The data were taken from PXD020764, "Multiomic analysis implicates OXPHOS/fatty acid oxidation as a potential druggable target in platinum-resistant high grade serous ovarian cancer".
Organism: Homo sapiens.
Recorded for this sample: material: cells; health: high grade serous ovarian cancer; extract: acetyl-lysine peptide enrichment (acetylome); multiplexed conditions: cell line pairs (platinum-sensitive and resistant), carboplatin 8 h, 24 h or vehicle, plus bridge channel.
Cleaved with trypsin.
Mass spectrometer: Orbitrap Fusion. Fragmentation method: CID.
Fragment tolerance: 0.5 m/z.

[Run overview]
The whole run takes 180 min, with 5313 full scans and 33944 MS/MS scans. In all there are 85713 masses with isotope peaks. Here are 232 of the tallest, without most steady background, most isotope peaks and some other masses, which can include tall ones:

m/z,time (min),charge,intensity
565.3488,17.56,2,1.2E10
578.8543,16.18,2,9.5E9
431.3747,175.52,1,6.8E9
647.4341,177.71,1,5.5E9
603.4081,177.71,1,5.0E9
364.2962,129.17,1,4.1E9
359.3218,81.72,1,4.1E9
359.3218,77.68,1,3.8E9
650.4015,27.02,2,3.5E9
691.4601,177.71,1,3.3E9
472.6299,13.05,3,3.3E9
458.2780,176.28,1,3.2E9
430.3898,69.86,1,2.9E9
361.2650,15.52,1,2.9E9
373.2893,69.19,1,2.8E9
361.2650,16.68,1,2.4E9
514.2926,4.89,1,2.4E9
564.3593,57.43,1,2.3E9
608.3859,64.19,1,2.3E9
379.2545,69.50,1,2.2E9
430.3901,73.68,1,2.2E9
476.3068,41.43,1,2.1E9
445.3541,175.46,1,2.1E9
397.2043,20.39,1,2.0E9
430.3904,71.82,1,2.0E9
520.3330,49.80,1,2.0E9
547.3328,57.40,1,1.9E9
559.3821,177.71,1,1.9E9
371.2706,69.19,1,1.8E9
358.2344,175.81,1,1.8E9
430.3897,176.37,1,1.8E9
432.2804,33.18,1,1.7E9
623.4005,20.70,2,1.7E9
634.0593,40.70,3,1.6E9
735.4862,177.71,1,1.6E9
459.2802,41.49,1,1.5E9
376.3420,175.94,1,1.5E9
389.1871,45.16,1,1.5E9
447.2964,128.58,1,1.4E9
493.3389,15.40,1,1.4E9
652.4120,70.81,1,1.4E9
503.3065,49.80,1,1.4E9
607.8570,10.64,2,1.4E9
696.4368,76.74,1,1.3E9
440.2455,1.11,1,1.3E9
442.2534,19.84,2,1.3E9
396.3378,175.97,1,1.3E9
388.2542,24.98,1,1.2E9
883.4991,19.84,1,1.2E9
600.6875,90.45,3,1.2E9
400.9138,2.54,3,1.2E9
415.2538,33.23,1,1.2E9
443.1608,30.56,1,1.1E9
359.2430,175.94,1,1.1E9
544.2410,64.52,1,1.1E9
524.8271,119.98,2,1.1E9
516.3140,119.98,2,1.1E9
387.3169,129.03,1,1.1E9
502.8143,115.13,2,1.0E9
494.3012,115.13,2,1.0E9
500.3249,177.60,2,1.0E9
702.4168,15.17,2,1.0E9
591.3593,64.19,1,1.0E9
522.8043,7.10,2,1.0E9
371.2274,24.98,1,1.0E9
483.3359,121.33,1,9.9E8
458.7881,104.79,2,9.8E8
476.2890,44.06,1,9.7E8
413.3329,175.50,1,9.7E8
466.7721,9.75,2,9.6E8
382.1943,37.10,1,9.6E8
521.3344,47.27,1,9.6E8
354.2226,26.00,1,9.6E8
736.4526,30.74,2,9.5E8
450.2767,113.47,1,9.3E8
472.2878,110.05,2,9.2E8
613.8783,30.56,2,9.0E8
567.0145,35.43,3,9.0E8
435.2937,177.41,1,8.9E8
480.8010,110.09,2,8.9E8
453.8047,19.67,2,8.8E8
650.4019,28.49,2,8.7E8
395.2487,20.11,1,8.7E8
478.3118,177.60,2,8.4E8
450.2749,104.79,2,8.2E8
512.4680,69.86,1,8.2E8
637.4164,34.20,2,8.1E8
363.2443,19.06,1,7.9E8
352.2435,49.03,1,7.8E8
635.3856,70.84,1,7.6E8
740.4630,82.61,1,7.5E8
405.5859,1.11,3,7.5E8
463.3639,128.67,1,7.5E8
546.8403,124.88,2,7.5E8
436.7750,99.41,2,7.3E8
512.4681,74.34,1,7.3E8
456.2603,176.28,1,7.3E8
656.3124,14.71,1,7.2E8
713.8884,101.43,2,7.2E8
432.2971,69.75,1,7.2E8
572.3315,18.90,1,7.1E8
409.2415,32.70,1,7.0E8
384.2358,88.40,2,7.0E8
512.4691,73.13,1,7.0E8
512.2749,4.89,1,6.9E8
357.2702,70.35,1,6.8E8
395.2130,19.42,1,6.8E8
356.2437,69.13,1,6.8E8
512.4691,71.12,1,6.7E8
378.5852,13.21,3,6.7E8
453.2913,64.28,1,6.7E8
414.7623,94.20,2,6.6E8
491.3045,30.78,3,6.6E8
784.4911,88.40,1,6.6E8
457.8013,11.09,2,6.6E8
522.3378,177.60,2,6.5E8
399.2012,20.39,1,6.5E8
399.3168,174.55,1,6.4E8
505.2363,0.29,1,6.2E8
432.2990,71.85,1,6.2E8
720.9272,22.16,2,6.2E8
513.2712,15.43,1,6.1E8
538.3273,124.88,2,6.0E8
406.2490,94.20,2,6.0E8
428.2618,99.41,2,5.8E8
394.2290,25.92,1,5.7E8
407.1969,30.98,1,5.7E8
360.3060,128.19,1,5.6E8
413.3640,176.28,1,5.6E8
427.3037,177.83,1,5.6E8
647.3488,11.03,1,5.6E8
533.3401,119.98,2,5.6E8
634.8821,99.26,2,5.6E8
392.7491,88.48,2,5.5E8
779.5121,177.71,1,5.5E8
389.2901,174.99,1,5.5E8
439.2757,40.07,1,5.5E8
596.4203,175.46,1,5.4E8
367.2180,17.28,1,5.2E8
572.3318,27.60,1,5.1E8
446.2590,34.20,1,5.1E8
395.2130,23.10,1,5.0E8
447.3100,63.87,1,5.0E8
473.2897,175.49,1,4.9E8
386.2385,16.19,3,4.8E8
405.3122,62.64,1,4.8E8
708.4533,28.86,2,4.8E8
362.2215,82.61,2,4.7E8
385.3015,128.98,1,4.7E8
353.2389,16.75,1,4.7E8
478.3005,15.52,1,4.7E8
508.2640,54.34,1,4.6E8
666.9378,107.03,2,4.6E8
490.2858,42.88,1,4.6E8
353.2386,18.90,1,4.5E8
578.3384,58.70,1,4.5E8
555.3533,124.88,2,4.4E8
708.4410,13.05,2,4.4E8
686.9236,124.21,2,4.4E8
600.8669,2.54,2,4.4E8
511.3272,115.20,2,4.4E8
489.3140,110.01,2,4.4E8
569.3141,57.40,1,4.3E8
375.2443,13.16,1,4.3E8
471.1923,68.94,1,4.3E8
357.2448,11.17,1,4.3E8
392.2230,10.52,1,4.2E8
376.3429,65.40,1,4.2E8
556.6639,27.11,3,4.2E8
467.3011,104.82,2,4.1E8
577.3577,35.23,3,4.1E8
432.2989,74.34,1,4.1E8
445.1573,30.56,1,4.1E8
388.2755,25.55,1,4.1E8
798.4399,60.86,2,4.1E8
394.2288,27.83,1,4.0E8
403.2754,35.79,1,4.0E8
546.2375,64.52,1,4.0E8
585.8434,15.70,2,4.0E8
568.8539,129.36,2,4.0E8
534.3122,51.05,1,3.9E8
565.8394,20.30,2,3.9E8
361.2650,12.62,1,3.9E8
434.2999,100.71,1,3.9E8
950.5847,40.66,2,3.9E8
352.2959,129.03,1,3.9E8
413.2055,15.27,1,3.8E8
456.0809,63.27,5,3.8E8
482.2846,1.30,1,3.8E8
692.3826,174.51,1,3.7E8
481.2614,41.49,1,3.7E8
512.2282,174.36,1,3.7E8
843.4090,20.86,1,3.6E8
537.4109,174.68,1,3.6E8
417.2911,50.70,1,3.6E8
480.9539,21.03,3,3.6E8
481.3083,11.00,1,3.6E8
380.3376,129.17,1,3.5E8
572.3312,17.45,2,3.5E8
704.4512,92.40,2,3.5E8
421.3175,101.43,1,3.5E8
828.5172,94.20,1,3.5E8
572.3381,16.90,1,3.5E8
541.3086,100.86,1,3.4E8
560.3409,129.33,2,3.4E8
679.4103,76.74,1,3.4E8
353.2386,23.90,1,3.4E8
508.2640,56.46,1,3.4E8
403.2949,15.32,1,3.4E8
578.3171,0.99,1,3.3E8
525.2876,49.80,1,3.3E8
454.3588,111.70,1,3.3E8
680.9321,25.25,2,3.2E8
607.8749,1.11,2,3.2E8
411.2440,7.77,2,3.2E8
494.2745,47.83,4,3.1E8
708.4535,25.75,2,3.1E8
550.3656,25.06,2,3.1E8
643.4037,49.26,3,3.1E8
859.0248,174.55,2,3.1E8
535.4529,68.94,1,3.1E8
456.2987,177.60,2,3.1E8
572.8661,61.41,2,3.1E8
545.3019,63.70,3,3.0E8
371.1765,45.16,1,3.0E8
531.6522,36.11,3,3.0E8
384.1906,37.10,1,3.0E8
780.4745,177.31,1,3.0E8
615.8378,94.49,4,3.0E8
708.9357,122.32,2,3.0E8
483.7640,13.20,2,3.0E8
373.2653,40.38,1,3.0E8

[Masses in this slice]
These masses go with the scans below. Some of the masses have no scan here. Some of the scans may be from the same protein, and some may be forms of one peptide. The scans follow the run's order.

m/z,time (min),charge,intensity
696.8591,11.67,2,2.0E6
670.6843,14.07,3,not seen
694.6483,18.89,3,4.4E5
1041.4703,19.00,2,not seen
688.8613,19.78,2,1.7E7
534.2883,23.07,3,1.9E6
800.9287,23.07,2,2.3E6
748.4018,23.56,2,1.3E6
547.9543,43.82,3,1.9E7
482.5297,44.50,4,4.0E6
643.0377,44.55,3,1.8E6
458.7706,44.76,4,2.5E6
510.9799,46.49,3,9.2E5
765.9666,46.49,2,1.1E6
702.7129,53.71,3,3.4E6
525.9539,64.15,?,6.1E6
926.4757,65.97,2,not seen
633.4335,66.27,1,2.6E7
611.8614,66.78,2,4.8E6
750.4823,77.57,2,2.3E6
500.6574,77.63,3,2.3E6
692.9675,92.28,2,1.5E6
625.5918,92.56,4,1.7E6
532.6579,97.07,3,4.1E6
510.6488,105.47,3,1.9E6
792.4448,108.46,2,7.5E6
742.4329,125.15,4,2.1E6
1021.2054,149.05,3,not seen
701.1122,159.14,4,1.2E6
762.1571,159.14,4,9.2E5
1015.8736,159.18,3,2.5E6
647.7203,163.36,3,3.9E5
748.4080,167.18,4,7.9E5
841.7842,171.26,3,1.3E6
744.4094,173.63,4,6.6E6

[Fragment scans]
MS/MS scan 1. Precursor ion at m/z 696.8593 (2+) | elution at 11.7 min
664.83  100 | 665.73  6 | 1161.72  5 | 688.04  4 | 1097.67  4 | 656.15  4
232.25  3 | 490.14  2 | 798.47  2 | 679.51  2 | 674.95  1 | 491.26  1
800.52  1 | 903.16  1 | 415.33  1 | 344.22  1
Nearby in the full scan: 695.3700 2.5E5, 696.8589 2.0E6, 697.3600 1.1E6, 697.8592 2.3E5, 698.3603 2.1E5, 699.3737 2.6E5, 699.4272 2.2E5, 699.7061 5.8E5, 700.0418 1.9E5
Fragment matches: 232.25 y2, 344.22 b1, 415.33 b2, 490.14 y9^2, 688.04 parent-H2O^2, 798.47 b6, 1161.72 b9
Possible sequences:
1. (+229.16)-NAGGK(+42.01)VTM(+15.99)DGR [0.90]
Source protein: Protein phosphatase 1G (PPM1G, O15355)

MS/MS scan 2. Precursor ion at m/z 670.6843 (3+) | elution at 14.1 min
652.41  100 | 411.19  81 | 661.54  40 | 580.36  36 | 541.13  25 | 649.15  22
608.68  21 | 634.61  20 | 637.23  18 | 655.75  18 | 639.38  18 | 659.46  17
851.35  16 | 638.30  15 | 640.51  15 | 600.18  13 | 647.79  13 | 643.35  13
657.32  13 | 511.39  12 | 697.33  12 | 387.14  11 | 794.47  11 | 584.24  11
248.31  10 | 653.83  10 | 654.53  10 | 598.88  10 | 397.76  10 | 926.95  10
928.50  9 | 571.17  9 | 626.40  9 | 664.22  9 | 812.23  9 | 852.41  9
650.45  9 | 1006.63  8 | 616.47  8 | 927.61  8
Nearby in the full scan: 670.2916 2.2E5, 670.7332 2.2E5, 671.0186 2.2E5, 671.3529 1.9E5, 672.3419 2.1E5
Fragment matches: 387.14 y8^3 or b7^3, 397.76 y5^2, 511.39 y7^2, 580.36 b7^2, 600.18 y3, 608.68 b8^2, 657.32 b9^2, 697.33 y4, 794.47 y5, 851.35 y6
Possible sequences:
1. (+229.16)-YGQNC(+57.02)HK(+42.01)GPPHSK(+229.16) [0.99]
Source protein: Protein phosphatase 1G (PPM1G, O15355)

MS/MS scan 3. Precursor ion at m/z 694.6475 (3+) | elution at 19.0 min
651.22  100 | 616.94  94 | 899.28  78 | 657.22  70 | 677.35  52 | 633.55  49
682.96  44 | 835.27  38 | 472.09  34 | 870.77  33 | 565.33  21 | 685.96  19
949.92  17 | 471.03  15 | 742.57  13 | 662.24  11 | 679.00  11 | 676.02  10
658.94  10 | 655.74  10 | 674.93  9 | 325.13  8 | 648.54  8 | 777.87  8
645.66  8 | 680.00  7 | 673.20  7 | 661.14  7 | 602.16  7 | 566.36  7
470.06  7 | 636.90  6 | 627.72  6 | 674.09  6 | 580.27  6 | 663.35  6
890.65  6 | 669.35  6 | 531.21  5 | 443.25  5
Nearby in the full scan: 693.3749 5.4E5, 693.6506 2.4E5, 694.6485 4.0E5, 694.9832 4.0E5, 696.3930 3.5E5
Fragment matches: 325.13 b4-H2O, 531.21 y4, 633.55 y17^3, 657.22 y18^3, 662.24 b13^2, 742.57 y12^2, 777.87 y13^2, 835.27 y14^2, 870.77 y15^2, 899.28 y16^2, 949.92 y17^2
Possible sequences:
1. (+42.01)-AATGANAEK(+42.01)AESHNDC(+57.02)PVR [0.99]
Source protein: Uridine phosphorylase 1 (UPP1, Q16831)

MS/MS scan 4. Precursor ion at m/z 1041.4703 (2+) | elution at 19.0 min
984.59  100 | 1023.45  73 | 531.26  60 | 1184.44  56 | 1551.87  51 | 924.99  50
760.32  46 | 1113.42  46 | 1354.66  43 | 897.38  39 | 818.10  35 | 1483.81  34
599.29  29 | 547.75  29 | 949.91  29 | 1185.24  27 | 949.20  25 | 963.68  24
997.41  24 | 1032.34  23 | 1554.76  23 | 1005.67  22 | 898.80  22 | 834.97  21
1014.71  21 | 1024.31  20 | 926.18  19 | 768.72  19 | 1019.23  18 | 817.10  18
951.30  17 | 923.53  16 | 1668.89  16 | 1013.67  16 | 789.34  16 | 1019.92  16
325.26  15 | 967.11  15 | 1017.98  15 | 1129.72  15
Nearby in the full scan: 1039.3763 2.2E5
Same neutral mass as scan 3, in a different charge state and at about the same time. The peaks in common include that scan's y4, y14^2 and y17^2.
Fragment matches: 325.26 b4-H2O, 531.26 y4, 599.29 b7, 760.32 y6, 834.97 y14^2, 897.38 y7, 949.91 y17^2, 951.30 b10-H2O, 984.59 y8, 1032.34 parent-H2O^2, 1113.42 y9, 1184.44 y10, 1185.24 y10 iso1, 1354.66 y11, 1483.81 y12, 1551.87 b15, 1554.76 y13, 1668.89 y14
Possible sequences:
1. (+42.01)-AATGANAEK(+42.01)AESHNDC(+57.02)PVR [0.99]
Source protein: Uridine phosphorylase 1 (UPP1, Q16831)

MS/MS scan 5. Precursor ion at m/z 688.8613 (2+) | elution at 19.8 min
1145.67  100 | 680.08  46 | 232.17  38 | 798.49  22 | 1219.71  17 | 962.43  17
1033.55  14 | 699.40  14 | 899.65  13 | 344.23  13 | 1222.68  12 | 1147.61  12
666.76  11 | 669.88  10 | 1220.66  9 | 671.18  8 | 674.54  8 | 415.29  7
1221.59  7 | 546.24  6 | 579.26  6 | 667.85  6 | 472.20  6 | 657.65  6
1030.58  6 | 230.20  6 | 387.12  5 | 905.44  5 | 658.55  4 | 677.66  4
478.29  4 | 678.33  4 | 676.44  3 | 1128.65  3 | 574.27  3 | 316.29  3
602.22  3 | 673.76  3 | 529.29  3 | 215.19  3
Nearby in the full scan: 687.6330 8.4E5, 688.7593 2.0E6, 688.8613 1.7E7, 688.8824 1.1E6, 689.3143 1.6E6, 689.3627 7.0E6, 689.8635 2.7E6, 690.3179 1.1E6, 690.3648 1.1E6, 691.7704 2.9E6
Compared with scan 1, the neutral mass is about 16.00 Da lighter. Shared peaks include that scan's b1, b2, b6 and y2. Shifted by that mass: that scan's b9 to 1145.67.
Fragment matches: 215.19 y2-NH3, 232.17 y2, 316.29 a1, 344.23 b1, 415.29 b2, 472.20 b3, 478.29 y4, 529.29 b4, 579.26 y5, 678.33 y6, 680.08 parent-H2O^2, 699.40 b5, 798.49 b6, 899.65 b7, 905.44 y8, 962.43 y9, 1030.58 b8, 1033.55 y10, 1128.65 b9-NH3, 1145.67 b9
Possible sequences:
1. (+229.16)-NAGGK(+42.01)VTMDGR [0.99]
Source protein: Protein phosphatase 1G (PPM1G, O15355)

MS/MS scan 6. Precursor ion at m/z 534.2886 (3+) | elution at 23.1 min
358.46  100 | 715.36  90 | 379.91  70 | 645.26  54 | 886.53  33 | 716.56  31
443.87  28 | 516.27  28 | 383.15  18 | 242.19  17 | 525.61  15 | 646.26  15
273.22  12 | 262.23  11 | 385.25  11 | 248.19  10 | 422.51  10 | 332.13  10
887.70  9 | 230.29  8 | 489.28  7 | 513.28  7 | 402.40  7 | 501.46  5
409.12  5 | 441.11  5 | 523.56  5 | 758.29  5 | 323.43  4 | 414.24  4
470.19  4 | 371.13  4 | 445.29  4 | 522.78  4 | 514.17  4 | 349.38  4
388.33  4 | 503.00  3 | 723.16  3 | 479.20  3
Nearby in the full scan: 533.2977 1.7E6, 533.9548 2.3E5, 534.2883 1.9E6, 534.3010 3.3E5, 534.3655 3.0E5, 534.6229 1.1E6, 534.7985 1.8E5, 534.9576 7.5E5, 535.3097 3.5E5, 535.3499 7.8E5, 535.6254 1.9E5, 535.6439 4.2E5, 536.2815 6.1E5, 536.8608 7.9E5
Fragment matches: 358.46 y6^2, 379.91 b5^2, 385.25 y3-NH3, 422.51 y7^2, 443.87 b6^2, 445.29 b2, 489.28 y4, 516.27 b3, 645.26 b4, 646.26 b4 iso1, 715.36 y6, 758.29 b5, 886.53 b6, 887.70 b6 iso1
Possible sequences:
1. (+229.16)-NTAELQPESGK(+42.01)R [0.99]
Source protein: Protein phosphatase 1G (PPM1G, O15355)

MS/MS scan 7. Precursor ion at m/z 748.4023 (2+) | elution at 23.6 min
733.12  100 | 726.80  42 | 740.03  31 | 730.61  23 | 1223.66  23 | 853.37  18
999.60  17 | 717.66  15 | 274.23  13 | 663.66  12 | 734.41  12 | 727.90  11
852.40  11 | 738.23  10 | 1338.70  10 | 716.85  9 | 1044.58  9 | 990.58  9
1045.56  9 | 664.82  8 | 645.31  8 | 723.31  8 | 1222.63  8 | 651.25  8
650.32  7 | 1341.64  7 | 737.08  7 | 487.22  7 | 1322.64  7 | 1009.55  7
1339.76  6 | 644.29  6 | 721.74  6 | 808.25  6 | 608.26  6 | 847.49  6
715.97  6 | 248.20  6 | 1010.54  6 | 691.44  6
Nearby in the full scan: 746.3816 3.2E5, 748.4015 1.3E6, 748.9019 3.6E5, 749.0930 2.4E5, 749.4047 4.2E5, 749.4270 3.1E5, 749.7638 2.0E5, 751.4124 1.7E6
Fragment matches: 274.23 y2, 487.22 b2, 644.29 y6, 650.32 b3, 723.31 a4, 734.41 b4-NH3, 852.40 b5, 1009.55 y9, 1222.63 b9
Possible sequences:
1. (+229.16)-SK(+42.01)YTTPSGEVR [0.90]
Source protein: Puromycin-sensitive aminopeptidase (NPEPPS, P55786) (or a close relative)

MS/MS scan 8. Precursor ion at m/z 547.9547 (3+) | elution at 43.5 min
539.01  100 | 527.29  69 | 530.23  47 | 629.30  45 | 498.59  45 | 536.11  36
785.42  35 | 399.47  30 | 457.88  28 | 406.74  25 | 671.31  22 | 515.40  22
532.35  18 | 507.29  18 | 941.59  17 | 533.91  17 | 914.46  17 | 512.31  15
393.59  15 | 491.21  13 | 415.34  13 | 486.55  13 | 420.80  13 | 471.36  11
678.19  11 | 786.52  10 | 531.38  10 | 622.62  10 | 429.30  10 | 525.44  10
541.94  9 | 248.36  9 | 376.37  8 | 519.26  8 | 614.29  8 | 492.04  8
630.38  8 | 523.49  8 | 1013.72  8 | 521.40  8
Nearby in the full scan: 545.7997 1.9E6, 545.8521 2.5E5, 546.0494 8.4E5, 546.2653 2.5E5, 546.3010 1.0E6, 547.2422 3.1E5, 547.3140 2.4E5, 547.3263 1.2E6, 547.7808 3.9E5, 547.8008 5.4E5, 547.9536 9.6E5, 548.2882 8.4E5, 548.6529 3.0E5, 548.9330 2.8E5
Fragment matches: 415.34 y8^2, 498.59 b8-H2O^2 or y10-H2O^2, 507.29 y10^2 or b8^2, 533.91 b9-H2O^2, 541.94 parent-H2O^3, 622.62 y12^2, 629.30 y6 or b4, 671.31 y13^2, 678.19 b12^2, 785.42 a6
Possible sequences:
1. (+229.16)-APAC(+57.02)SPEAAAAQLR [0.80]
2. anything else [0.20]
Source protein: F-BAR domain only protein 1 (FCHO1, O14526), if the peptide is right

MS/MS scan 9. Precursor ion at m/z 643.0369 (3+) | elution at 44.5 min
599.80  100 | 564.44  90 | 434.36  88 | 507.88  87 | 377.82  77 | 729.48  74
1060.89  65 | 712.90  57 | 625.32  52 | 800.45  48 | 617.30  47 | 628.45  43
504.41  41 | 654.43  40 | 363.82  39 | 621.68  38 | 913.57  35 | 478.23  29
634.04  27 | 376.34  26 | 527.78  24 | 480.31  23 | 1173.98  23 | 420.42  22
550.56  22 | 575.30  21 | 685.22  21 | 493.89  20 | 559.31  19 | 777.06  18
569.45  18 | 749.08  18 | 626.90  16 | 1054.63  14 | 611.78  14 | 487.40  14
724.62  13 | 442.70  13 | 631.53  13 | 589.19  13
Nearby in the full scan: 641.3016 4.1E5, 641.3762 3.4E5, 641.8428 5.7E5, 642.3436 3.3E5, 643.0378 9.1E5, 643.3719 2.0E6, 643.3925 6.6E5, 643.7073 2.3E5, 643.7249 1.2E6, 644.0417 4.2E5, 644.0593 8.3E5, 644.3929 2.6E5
Fragment matches: 377.82 b4^2, 434.36 b5^2, 480.31 b2, 507.88 b6^2, 559.31 y4, 564.44 b7^2, 599.80 b8^2, 617.30 b3, 628.45 b9^2, 654.43 y5-H2O, 685.22 b10^2, 724.62 y12^2, 729.48 y6, 749.08 b11^2, 800.45 y7, 913.57 y8
Possible sequences:
1. (+229.16)-LHHHLFLAGLQQQR [0.99]
Source protein: Histone deacetylase 7 (HDAC7, Q8WUI4)

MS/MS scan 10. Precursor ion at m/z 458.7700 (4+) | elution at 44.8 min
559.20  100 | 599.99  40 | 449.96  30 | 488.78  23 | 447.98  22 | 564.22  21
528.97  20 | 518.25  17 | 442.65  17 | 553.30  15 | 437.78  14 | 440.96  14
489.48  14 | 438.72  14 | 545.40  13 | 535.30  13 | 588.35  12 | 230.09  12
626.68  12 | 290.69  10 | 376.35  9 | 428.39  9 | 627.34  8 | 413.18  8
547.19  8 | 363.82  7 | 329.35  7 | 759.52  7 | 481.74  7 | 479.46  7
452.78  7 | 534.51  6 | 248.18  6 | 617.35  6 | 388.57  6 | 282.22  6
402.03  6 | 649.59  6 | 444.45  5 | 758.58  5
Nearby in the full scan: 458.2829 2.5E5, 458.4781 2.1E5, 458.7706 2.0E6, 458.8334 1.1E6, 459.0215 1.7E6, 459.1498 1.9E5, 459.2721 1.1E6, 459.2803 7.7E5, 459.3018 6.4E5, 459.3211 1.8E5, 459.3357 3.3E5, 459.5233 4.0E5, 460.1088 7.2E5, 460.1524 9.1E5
Fragment matches: 290.69 b3^2, 479.46 b6^2, 488.78 y9^2, 518.25 y4-NH3, 528.97 b7^2, 535.30 y4, 545.40 y10^2, 564.22 b8^2, 599.99 b9^2, 617.35 y5-NH3, 626.68 y11^2, 649.59 b10^2
Possible sequences:
1. (+229.16)-HGRYLTVAAVFRGR [0.99]
Source protein: Tubulin beta chain (TUBB, P07437) (or a close relative)

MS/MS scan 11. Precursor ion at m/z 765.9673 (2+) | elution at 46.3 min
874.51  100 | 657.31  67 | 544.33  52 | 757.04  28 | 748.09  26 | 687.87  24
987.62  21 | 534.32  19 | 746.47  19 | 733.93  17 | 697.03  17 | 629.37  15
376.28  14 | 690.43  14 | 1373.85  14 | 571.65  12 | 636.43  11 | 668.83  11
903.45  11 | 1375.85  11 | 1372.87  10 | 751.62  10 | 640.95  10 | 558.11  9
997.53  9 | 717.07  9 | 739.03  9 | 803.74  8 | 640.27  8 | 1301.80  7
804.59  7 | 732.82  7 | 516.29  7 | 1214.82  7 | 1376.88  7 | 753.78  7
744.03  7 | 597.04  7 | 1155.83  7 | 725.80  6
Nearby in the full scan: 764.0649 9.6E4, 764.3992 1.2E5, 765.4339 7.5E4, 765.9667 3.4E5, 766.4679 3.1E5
Fragment matches: 376.28 y1, 534.32 y3, 544.33 b3, 629.37 a4, 640.27 b4-NH3, 657.31 b4, 690.43 y5, 757.04 parent-H2O^2, 874.51 y7, 987.62 y8, 997.53 b8, 1155.83 b10, 1214.82 y10
Possible sequences:
1. (+229.16)-SGK(+42.01)LPSGVSAK(+229.16) [0.99]
Source protein: RRP12-like protein (RRP12, Q5JTH9)

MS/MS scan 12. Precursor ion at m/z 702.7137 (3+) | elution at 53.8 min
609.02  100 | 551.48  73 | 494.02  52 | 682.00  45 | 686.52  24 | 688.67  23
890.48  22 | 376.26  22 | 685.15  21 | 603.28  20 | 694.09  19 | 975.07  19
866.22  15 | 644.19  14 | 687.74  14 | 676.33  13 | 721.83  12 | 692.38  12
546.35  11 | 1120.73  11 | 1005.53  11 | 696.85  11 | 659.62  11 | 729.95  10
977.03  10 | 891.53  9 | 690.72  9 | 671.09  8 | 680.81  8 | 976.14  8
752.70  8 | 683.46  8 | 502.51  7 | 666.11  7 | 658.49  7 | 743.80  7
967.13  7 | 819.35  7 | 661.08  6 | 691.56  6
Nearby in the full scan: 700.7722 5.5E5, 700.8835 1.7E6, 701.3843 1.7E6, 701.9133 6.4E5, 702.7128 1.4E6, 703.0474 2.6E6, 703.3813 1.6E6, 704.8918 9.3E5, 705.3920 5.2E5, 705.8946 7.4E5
Fragment matches: 376.26 y1, 494.02 b6^2, 546.35 y2, 551.48 b7^2, 603.28 y3, 609.02 b8^2, 644.19 b9^2, 696.85 parent-H2O^3, 752.70 b11^2, 819.35 y5, 866.22 b13^2, 890.48 y6, 891.53 y6 iso1, 1005.53 y7
Possible sequences:
1. (+229.16)-RLPQFDDDADTGK(+42.01)K(+229.16) [0.99]
Source protein: Zinc finger HIT domain-containing protein 1 (ZNHIT1, O43257)

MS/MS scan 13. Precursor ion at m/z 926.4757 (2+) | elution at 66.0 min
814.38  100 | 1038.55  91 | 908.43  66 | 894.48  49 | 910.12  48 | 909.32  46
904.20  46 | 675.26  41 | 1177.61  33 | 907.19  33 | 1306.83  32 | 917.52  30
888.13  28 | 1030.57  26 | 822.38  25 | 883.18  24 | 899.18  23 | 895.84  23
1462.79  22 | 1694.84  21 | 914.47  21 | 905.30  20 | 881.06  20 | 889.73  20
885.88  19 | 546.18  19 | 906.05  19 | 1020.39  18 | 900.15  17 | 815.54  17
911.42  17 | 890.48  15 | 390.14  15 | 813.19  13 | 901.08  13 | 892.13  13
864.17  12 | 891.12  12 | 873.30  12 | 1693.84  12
Fragment matches: 390.14 b1, 546.18 b3, 675.26 b4, 814.38 y7, 815.54 y7 iso1, 822.38 b5, 917.52 parent-H2O^2, 1020.39 b7-H2O, 1030.57 y9, 1038.55 b7, 1177.61 y10, 1306.83 y11, 1462.79 y13
Possible sequences:
1. (+229.16)-C(+57.02)GVEFSEPSLATK(+42.01)R [0.90]
Source protein: Mitotic deacetylase-associated SANT domain protein (MIDEAS, Q6PJG2)

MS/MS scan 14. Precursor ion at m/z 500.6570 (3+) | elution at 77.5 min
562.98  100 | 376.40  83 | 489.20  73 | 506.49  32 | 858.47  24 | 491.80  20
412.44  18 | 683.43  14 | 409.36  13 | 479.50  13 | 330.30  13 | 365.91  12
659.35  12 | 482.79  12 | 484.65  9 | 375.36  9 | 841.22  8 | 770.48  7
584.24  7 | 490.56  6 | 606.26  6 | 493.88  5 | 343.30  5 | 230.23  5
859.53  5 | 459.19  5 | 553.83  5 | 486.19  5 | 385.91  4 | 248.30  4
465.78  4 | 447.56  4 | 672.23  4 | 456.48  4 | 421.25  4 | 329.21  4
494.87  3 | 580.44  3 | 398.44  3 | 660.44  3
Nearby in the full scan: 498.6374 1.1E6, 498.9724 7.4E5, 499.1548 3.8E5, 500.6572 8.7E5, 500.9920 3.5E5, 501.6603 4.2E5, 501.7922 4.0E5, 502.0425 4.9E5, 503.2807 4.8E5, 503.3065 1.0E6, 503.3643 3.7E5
Fragment matches: 330.30 y3^2, 343.30 b1, 365.91 y4^2, 376.40 y1, 385.91 b6^2, 409.36 y5^2, 412.44 b7-H2O^2 or a2, 421.25 b7^2, 489.20 y2, 506.49 b8^2, 562.98 b9^2, 584.24 b4, 659.35 y3, 660.44 y3 iso1, 683.43 b5, 770.48 b6
Possible sequences:
1. (+229.16)-LPSGVSAK(+42.01)LK(+229.16) [0.99]
Source protein: RRP12-like protein (RRP12, Q5JTH9)

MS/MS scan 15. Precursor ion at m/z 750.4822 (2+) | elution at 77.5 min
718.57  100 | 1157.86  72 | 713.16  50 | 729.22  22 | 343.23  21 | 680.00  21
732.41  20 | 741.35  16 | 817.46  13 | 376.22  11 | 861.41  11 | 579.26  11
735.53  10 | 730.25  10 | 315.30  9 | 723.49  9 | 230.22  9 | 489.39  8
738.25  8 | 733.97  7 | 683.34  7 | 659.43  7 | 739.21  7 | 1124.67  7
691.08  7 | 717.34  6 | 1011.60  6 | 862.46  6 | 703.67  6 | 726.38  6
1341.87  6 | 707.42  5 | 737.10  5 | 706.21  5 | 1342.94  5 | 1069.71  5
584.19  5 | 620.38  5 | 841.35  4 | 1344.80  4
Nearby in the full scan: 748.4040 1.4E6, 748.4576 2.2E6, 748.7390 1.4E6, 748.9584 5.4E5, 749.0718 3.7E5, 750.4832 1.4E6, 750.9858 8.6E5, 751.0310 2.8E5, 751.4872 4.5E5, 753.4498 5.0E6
The same neutral mass as scan 14, at another charge and at about the same time. The peaks in common include that scan's b1, b4, b5, y1, y2 and y3.
Fragment matches: 315.30 a1, 343.23 b1, 376.22 y1, 489.39 y2, 579.26 y9^2, 584.19 b4, 659.43 y3, 683.34 b5, 741.35 parent-H2O^2, 817.46 y5, 841.35 b7, 1011.60 b8, 1124.67 b9, 1157.86 y9
Possible sequences:
1. (+229.16)-LPSGVSAK(+42.01)LK(+229.16) [0.99]
Source protein: RRP12-like protein (RRP12, Q5JTH9)

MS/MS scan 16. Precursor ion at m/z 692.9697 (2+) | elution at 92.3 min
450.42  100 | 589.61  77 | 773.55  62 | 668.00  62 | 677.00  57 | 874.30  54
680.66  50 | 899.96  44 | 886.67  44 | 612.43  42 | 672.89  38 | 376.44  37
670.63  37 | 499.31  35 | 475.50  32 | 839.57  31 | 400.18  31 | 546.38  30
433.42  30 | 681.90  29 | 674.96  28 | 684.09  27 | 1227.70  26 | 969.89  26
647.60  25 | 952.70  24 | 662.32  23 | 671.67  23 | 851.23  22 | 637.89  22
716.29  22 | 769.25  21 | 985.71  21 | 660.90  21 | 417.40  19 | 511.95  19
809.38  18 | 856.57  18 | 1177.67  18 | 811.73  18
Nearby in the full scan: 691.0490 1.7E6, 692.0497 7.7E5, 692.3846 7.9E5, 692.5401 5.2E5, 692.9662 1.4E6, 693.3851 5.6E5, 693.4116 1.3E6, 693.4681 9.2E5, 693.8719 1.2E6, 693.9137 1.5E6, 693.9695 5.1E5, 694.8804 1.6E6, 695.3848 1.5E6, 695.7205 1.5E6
Fragment matches: 376.44 y1, 400.18 b2, 433.42 y2, 499.31 b3, 546.38 y3, 612.43 b4, 684.09 parent-H2O^2, 773.55 y5, 839.57 b6, 886.67 y6, 952.70 b7, 985.71 y7
Possible sequences:
1. (+229.16)-GLVLGK(+42.01)LGK(+229.16) [0.99]
Source protein: Puromycin-sensitive aminopeptidase (NPEPPS, P55786)

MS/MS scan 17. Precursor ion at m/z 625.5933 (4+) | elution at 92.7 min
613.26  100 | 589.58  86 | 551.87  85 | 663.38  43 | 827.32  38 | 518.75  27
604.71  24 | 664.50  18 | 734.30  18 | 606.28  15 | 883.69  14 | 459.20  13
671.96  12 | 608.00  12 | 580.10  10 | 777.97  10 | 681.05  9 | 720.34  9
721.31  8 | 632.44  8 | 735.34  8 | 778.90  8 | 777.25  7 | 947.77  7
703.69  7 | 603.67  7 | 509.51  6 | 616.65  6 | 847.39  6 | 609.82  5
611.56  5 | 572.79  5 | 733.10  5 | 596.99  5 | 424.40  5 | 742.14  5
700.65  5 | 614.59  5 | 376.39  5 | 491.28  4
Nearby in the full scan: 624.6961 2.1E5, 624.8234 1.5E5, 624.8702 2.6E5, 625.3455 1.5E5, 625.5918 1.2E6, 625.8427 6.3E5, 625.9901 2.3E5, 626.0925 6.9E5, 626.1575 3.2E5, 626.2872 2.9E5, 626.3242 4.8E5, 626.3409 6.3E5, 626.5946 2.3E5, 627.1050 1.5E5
Fragment matches: 424.40 y8^2, 459.20 y4, 518.75 b12^3, 551.87 b13^3, 589.58 b14^3, 606.28 y5, 613.26 b15^3, 663.38 y6, 681.05 b17^3, 734.30 y7, 735.34 y7 iso1, 827.32 b13^2, 847.39 y8, 883.69 b14^2
Possible sequences:
1. (+229.16)-NAAYYSPHGHILVLAGFGNLR [0.90]
Source protein: Eukaryotic translation initiation factor 2A (EIF2A, Q9BY44)

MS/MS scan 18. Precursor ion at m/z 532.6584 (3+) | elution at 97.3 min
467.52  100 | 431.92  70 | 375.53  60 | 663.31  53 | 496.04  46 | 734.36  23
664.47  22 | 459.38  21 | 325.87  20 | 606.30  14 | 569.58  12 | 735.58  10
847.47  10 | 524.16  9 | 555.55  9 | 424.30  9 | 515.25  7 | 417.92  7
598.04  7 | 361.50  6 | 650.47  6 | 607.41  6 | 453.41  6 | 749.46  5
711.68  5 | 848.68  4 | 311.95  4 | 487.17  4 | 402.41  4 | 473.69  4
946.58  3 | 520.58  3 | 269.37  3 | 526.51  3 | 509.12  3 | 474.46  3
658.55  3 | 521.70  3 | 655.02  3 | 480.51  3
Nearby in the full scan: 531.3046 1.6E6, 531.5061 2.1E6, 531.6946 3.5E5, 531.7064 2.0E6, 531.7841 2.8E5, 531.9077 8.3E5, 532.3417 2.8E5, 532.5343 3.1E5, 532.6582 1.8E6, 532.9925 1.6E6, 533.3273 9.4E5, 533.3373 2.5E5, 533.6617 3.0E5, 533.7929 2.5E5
Relative to scan 17, this peptide measures about 903.39 Da lighter. Recurring here: scan 17's y4, y5, y6, y7 and y8. Moved by the same mass, divided by the ion's charge: scan 17's b13^2 to 375.53 (b5^2 here), b14^2 to 431.92 (b6^2 here).
Fragment matches: 325.87 b4^2, 375.53 b5^2, 424.30 b2 or y8^2, 431.92 b6^2, 459.38 y4, 467.52 b7^2, 473.69 y9^2, 496.04 b8^2, 569.58 b9^2, 598.04 b10^2, 606.30 y5, 607.41 y5 iso1, 650.47 b4, 655.02 b11^2, 663.31 y6, 664.47 y6 iso1, 734.36 y7, 749.46 b5, 847.47 y8, 946.58 y9
Possible sequences:
1. (+229.16)-GHILVLAGFGNLR [0.99]
Source protein: Eukaryotic translation initiation factor 2A (EIF2A, Q9BY44)

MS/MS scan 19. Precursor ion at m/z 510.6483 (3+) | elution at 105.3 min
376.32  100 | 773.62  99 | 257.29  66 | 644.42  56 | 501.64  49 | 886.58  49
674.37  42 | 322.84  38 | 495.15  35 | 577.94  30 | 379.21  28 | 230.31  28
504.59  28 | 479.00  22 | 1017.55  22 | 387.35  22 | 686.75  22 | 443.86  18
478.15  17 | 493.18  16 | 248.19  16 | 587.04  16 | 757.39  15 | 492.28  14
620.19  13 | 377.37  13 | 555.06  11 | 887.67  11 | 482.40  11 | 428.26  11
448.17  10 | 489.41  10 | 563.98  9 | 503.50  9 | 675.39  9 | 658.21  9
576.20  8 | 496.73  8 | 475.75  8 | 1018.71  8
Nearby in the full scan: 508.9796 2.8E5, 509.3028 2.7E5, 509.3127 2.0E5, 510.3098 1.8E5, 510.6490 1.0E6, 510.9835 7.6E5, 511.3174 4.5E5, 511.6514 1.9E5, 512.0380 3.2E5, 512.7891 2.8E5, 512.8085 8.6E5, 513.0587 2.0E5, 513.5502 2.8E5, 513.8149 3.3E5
Fragment matches: none made
Possible sequences: no peptide assigned

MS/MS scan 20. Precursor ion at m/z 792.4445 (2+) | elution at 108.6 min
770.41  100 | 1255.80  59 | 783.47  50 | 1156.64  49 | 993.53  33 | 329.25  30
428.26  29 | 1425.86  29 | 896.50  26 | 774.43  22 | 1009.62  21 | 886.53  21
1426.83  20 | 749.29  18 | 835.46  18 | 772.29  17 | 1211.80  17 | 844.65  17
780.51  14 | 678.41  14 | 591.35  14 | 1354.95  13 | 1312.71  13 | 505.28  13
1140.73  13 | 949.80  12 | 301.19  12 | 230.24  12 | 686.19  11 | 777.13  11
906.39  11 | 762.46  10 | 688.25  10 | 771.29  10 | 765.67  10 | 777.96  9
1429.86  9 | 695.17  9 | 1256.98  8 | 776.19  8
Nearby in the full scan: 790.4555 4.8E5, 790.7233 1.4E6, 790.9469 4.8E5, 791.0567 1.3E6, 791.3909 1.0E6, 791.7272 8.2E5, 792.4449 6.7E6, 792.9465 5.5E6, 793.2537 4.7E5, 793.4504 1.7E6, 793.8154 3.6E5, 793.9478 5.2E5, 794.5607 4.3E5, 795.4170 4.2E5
Fragment matches: 301.19 a1, 329.25 b1, 428.26 b2, 591.35 b3, 678.41 b4, 688.25 y6, 783.47 parent-H2O^2, 835.46 y7, 896.50 b6, 906.39 y8, 993.53 y9, 1009.62 b7, 1140.73 b8, 1156.64 y10, 1211.80 b9, 1255.80 y11, 1256.98 y11 iso1, 1312.71 b10
Possible sequences:
1. (+229.16)-VVYSAFLMATPR [0.99]
Source protein: 116 kDa U5 small nuclear ribonucleoprotein component (EFTUD2, Q15029)

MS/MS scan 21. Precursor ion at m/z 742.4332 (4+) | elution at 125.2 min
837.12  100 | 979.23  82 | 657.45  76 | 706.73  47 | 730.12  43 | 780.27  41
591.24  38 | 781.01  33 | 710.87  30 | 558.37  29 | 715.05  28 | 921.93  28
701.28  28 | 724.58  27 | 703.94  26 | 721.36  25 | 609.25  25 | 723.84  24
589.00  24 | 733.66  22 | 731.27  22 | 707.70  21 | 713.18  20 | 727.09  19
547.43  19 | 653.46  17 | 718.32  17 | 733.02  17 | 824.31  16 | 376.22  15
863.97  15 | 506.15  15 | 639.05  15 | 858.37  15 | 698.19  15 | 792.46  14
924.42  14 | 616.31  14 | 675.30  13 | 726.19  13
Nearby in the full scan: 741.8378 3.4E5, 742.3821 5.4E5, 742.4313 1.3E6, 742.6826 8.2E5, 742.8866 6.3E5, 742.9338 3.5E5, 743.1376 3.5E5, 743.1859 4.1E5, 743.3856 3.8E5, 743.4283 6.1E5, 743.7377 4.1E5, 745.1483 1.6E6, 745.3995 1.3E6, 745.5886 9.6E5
Fragment matches: 376.22 y1, 547.43 b3, 589.00 y6^2, 639.05 b10-H2O^2, 653.46 y13^3, 657.45 y7^2, 733.66 y2, 837.12 y10^2, 979.23 y13^2
Possible sequences:
1. (+229.16)-AVFYNSVNGIIFVHDLTNK(+229.16)K(+229.16) [0.99]
Source protein: Rab-like protein 3 (RABL3, Q5HYI8)

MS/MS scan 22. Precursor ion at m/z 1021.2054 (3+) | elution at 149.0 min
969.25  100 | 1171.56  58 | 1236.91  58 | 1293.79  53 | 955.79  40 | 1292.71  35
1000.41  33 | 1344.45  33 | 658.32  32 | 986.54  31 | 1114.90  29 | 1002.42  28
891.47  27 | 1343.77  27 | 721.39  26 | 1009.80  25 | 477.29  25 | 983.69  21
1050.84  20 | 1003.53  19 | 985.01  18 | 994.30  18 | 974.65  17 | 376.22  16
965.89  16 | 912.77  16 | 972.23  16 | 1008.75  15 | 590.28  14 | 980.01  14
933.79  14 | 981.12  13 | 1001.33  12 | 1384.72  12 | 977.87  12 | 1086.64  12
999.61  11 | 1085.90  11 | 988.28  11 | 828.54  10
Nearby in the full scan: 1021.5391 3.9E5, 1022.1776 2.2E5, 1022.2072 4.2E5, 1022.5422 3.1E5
Fragment matches: 376.22 y1, 477.29 y2, 590.28 y3, 721.39 y4, 891.47 y6, 912.77 b15^2, 969.25 b16^2, 1050.84 b17^2, 1085.90 b18^2, 1114.90 b19^2, 1171.56 b20^2, 1236.91 b21^2, 1292.71 b10 or b22^2, 1343.77 b23^2
Possible sequences:
1. (+229.16)-TVDGM(+15.99)QQEGTPYTGILYAGIMLTK(+229.16) [0.90]
Source protein: Trifunctional purine biosynthetic protein adenosine-3 (GART, P22102)

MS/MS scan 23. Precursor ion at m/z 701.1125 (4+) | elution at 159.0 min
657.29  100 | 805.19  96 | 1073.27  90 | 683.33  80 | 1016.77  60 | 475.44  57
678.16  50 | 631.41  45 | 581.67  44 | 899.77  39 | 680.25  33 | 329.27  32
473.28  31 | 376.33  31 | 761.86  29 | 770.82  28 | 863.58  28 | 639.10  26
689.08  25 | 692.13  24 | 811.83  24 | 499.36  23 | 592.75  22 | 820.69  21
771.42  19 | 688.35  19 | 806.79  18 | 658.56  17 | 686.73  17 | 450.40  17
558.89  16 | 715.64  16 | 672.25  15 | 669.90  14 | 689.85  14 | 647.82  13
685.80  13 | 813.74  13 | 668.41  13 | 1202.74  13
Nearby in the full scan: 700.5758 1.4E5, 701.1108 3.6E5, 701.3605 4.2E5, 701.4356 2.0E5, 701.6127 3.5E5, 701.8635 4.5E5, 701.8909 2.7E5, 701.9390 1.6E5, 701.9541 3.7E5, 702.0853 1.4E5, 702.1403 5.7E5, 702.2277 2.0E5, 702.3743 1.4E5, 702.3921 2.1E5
Fragment matches: 329.27 y4^2, 376.33 y1, 473.28 y2, 647.82 y9^2, 657.29 y4, 689.08 b10^2, 770.82 y11^2 or y5, 820.69 y12^2, 1016.77 b15^2, 1073.27 b16^2
Possible sequences:
1. (+229.16)-FFGEFTGFVDMC(+57.02)VQHIPSPK(+229.16) [0.90]
Source protein: 116 kDa U5 small nuclear ribonucleoprotein component (EFTUD2, Q15029)

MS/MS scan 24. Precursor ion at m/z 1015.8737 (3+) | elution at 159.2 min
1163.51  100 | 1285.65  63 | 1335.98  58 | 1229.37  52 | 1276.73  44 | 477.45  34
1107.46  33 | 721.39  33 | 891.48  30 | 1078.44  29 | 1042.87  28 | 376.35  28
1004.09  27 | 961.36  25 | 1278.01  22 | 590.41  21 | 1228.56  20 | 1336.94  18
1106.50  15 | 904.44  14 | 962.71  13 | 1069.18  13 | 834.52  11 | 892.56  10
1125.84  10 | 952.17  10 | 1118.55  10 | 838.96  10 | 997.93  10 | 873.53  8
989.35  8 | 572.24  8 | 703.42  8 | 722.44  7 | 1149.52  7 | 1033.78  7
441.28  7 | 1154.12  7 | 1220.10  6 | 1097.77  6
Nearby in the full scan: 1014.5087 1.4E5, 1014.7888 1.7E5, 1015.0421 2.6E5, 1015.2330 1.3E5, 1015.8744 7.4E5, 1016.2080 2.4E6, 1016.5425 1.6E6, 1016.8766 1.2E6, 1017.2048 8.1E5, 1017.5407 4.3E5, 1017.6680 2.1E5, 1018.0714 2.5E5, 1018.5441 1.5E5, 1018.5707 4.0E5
Against scan 22, the neutral mass is about 16.00 Da lighter. The peaks in common include scan 22's y1, y2, y3, y4 and y6. Moved by the same mass, divided by the ion's charge: that scan's b15^2 to 904.44, b16^2 to 961.36, b17^2 to 1042.87, b19^2 to 1106.50, b20^2 to 1163.51.
Fragment matches: 376.35 y1, 477.45 y2, 590.41 y3, 703.42 y4-H2O, 721.39 y4, 722.44 y4 iso1, 834.52 y5, 838.96 b14-H2O^2, 873.53 y6-H2O, 891.48 y6, 892.56 y6 iso1, 904.44 b15^2, 952.17 b16-H2O^2, 961.36 b16^2, 962.71 y7, 989.35 b7, 1033.78 b17-H2O^2, 1042.87 b17^2, 1069.18 b18-H2O^2, 1078.44 b18^2, 1097.77 b19-H2O^2, 1106.50 b19^2, 1118.55 b8, 1125.84 y8, 1154.12 b20-H2O^2, 1163.51 b20^2, 1228.56 b21^2, 1276.73 b10, 1335.98 b23^2
Possible sequences:
1. (+229.16)-TVDGMQQEGTPYTGILYAGIMLTK(+229.16) [0.90]
Source protein: Trifunctional purine biosynthetic protein adenosine-3 (GART, P22102)

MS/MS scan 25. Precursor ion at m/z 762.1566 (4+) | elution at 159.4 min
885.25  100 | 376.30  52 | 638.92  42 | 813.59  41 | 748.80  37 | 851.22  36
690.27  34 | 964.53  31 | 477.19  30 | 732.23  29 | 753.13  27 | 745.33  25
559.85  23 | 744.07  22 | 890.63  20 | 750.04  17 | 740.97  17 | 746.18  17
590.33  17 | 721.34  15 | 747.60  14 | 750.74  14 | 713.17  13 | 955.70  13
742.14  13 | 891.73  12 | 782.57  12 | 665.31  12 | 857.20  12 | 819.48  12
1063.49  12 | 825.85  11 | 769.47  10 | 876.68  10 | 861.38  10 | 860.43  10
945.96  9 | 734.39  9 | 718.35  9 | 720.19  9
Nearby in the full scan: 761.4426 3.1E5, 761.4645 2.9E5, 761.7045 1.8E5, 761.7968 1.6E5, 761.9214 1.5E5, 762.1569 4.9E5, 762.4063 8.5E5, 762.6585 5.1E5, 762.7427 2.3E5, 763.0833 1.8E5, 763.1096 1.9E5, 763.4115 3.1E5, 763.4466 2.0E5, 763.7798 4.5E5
The same neutral mass as scan 24, at another charge and at about the same time. The peaks in common include that scan's y1, y2, y3 and y4.
Fragment matches: 376.30 y1, 477.19 y2, 590.33 y3, 638.92 b10^2, 721.34 y4, 819.48 b13^2, 861.38 b6, 885.25 y14^2, 964.53 y16^2
Possible sequences:
1. (+229.16)-TVDGMQQEGTPYTGILYAGIMLTK(+229.16) [0.90]
Source protein: Trifunctional purine biosynthetic protein adenosine-3 (GART, P22102)

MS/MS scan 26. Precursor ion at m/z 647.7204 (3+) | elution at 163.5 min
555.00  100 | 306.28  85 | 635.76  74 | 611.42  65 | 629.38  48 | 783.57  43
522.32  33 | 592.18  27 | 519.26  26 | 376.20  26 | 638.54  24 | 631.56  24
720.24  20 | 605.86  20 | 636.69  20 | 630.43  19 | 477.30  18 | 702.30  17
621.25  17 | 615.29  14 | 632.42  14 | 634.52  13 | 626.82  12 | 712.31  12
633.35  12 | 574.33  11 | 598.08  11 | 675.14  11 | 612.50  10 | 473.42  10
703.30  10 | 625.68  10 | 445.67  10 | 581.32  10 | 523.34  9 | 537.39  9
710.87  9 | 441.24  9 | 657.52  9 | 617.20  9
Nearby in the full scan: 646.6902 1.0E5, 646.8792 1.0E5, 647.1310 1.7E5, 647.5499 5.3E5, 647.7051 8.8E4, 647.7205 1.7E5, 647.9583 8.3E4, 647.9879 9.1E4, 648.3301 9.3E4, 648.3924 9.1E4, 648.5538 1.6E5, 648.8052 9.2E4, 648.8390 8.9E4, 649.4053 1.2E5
Fragment matches: 376.20 y1, 445.67 b6^2, 477.30 y2, 519.26 b7^2, 555.00 b8^2, 592.18 y3, 611.42 b9^2, 702.30 y4-H2O, 703.30 y4-H2O iso1, 720.24 y4, 783.57 b12^2
Possible sequences:
1. (+229.16)-YASIILFALQDTK(+229.16) [0.90]
Source protein: Interferon-induced protein 44 (IFI44, Q8TCB0)

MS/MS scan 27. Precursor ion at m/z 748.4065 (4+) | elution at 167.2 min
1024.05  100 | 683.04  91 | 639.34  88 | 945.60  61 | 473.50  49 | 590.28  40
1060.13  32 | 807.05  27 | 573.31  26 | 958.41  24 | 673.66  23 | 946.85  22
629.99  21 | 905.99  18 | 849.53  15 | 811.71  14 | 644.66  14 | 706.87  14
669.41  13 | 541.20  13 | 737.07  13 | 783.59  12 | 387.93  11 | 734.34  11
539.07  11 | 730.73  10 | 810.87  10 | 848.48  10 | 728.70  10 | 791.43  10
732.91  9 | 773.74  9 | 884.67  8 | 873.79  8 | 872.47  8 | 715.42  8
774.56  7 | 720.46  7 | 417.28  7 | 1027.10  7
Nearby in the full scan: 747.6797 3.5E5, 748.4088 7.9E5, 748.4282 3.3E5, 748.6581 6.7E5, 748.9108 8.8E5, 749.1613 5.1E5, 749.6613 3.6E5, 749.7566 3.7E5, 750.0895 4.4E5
Fragment matches: 473.50 y9^2, 539.07 y10^2, 541.20 y14^3 or b12^3, 573.31 y5, 590.28 b13^3, 639.34 b14^3, 644.66 y6, 683.04 b15^3, 715.42 b16^3, 791.43 y7, 807.05 b19^3, 810.87 y14^2 or b12^2, 848.48 y8, 884.67 b13^2, 945.60 y9, 958.41 b14^2, 1024.05 b15^2
Possible sequences:
1. (+229.16)-LAVNM(+15.99)VPFPRLHFFMPGFAPLTSR [0.90]
Source protein: Tubulin beta chain (TUBB, P07437) (or a close relative)

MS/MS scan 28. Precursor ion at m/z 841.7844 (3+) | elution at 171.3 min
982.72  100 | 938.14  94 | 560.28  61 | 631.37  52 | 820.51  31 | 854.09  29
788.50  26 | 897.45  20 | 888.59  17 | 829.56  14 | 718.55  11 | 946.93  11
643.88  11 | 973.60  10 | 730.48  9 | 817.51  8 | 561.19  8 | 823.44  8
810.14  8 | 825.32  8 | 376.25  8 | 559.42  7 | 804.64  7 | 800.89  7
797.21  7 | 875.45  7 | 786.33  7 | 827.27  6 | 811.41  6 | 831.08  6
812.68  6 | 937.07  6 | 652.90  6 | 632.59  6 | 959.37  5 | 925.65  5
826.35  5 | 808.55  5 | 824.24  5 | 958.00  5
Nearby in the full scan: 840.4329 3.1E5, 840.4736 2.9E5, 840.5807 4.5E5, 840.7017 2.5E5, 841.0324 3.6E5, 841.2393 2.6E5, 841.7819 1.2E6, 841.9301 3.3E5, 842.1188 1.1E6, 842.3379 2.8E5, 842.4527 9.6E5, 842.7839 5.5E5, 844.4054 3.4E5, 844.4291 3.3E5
Fragment matches: 376.25 y1, 560.28 y3, 561.19 y3 iso1, 631.37 y4, 643.88 b10-H2O^2, 652.90 b10^2, 718.55 b11^2, 730.48 y5, 786.33 b5-NH3, 788.50 b13-H2O^2, 817.51 y6, 854.09 b14^2, 888.59 b15-H2O^2, 897.45 b15^2, 938.14 b16-H2O^2, 946.93 b16^2, 973.60 b17-H2O^2 or b7, 982.72 b17^2
Possible sequences:
1. (+229.16)-DSWNAGIMTVMSALSVAPSK(+229.16) [0.90]
Source protein: MICOS complex subunit MIC13 (MICOS13, Q5XKP0)

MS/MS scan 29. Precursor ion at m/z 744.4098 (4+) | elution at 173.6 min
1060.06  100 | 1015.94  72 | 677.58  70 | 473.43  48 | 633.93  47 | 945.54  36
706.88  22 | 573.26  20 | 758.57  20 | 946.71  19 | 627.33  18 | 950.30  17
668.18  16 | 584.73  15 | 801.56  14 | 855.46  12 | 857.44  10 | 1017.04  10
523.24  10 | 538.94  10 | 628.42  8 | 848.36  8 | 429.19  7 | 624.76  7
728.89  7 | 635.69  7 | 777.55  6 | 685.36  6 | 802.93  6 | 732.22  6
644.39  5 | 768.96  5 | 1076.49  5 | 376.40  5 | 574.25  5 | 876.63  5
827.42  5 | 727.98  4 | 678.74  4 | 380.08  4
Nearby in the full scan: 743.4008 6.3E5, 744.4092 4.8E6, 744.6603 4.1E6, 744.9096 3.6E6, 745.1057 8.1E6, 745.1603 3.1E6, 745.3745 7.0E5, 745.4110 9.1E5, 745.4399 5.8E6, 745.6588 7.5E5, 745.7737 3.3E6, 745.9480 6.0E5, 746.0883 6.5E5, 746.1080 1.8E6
Relative to scan 27, the neutral mass is about 15.99 Da lighter. Shared peaks include scan 27's y5, y6, y8, y9, y9^2 and y10^2. Moved by the same mass, divided by the ion's charge: that scan's b13^2 to 876.63, b13^3 to 584.73, b14^2 to 950.30, b14^3 to 633.93, b15^2 to 1015.94.
Fragment matches: 473.43 y9^2, 538.94 y10^2, 573.26 y5, 574.25 y5 iso1, 584.73 b13^3, 627.33 b4, 628.42 b4 iso1, 633.93 b14^3, 644.39 y6, 677.58 b15^3, 706.88 y18^3, 801.56 b19^3, 802.93 b12^2, 848.36 y8, 857.44 b6, 876.63 b13^2, 945.54 y9, 946.71 y9 iso1, 950.30 b14^2, 1015.94 b15^2, 1060.06 y18^2, 1076.49 y10
Possible sequences:
1. (+229.16)-LAVNMVPFPRLHFFMPGFAPLTSR [0.99]
Source protein: Tubulin beta chain (TUBB, P07437) (or a close relative)

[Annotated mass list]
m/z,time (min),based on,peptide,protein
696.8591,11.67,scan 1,(+229.16)-NAGGK(+42.01)VTM(+15.99)DGR,PPM1G
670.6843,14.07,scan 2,(+229.16)-YGQNC(+57.02)HK(+42.01)GPPHSK(+229.16),PPM1G
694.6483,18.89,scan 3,(+42.01)-AATGANAEK(+42.01)AESHNDC(+57.02)PVR,UPP1
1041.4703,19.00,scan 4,(+42.01)-AATGANAEK(+42.01)AESHNDC(+57.02)PVR,UPP1
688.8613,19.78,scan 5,(+229.16)-NAGGK(+42.01)VTMDGR,PPM1G
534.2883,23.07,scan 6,(+229.16)-NTAELQPESGK(+42.01)R,PPM1G
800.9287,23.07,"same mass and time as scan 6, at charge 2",(+229.16)-NTAELQPESGK(+42.01)R,PPM1G
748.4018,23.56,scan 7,(+229.16)-SK(+42.01)YTTPSGEVR,NPEPPS (or a close relative)
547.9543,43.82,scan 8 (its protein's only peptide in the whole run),(+229.16)-APAC(+57.02)SPEAAAAQLR (uncertain),"FCHO1, if the peptide is right (rests on one peptide)"
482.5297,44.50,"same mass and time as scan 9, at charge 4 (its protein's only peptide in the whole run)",(+229.16)-LHHHLFLAGLQQQR,HDAC7 (rests on one peptide)
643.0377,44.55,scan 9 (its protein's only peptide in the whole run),(+229.16)-LHHHLFLAGLQQQR,HDAC7 (rests on one peptide)
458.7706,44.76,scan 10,(+229.16)-HGRYLTVAAVFRGR,TUBB (or a close relative)
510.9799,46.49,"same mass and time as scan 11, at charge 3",(+229.16)-SGK(+42.01)LPSGVSAK(+229.16),RRP12
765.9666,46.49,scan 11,(+229.16)-SGK(+42.01)LPSGVSAK(+229.16),RRP12
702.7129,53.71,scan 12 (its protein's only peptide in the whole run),(+229.16)-RLPQFDDDADTGK(+42.01)K(+229.16),ZNHIT1 (rests on one peptide)
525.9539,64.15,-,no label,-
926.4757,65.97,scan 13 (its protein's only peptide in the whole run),(+229.16)-C(+57.02)GVEFSEPSLATK(+42.01)R,MIDEAS (rests on one peptide)
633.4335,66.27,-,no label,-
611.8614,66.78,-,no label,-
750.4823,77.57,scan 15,(+229.16)-LPSGVSAK(+42.01)LK(+229.16),RRP12
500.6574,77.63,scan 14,(+229.16)-LPSGVSAK(+42.01)LK(+229.16),RRP12
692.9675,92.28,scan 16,(+229.16)-GLVLGK(+42.01)LGK(+229.16),NPEPPS
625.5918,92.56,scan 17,(+229.16)-NAAYYSPHGHILVLAGFGNLR,EIF2A
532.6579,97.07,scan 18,(+229.16)-GHILVLAGFGNLR,EIF2A
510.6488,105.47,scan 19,no label,-
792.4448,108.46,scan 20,(+229.16)-VVYSAFLMATPR,EFTUD2
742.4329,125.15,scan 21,(+229.16)-AVFYNSVNGIIFVHDLTNK(+229.16)K(+229.16),RABL3
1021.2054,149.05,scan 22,(+229.16)-TVDGM(+15.99)QQEGTPYTGILYAGIMLTK(+229.16),GART
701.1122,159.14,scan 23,(+229.16)-FFGEFTGFVDMC(+57.02)VQHIPSPK(+229.16),EFTUD2
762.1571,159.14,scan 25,(+229.16)-TVDGMQQEGTPYTGILYAGIMLTK(+229.16),GART
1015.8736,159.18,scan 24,(+229.16)-TVDGMQQEGTPYTGILYAGIMLTK(+229.16),GART
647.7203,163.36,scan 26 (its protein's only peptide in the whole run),(+229.16)-YASIILFALQDTK(+229.16),IFI44 (rests on one peptide)
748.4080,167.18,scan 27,(+229.16)-LAVNM(+15.99)VPFPRLHFFMPGFAPLTSR,TUBB (or a close relative)
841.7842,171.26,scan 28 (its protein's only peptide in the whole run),(+229.16)-DSWNAGIMTVMSALSVAPSK(+229.16),MICOS13 (rests on one peptide)
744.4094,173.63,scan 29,(+229.16)-LAVNMVPFPRLHFFMPGFAPLTSR,TUBB (or a close relative)

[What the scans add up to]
- Scans 1, 2, 5 and 6: 3 peptides of Protein phosphatase 1G (PPM1G, O15355). These scans cover residues 160-172, 379-389 and 509-520 of its 546 residues.
- Scans 7 and 16: 2 peptides of Puromycin-sensitive aminopeptidase (NPEPPS, P55786). These scans cover residues 162-172 and 707-715 of its 919 residues. 1 of the peptides could also come from a close relative.
- Scans 10, 27 and 29: 2 peptides of Tubulin beta chain (TUBB, P07437). These scans cover residues 253-276 and 307-320 of its 444 residues. Each could also come from a close relative.
- Scans 11, 14 and 15: 2 peptides of RRP12-like protein (RRP12, Q5JTH9). These scans cover residues 4-16 of its 1297 residues.
- Scans 17 and 18: 2 peptides of Eukaryotic translation initiation factor 2A (EIF2A, Q9BY44). These scans cover residues 318-338 of its 585 residues.
- Scans 20 and 23: 2 peptides of 116 kDa U5 small nuclear ribonucleoprotein component (EFTUD2, Q15029). These scans cover residues 423-442 and 815-826 of its 972 residues.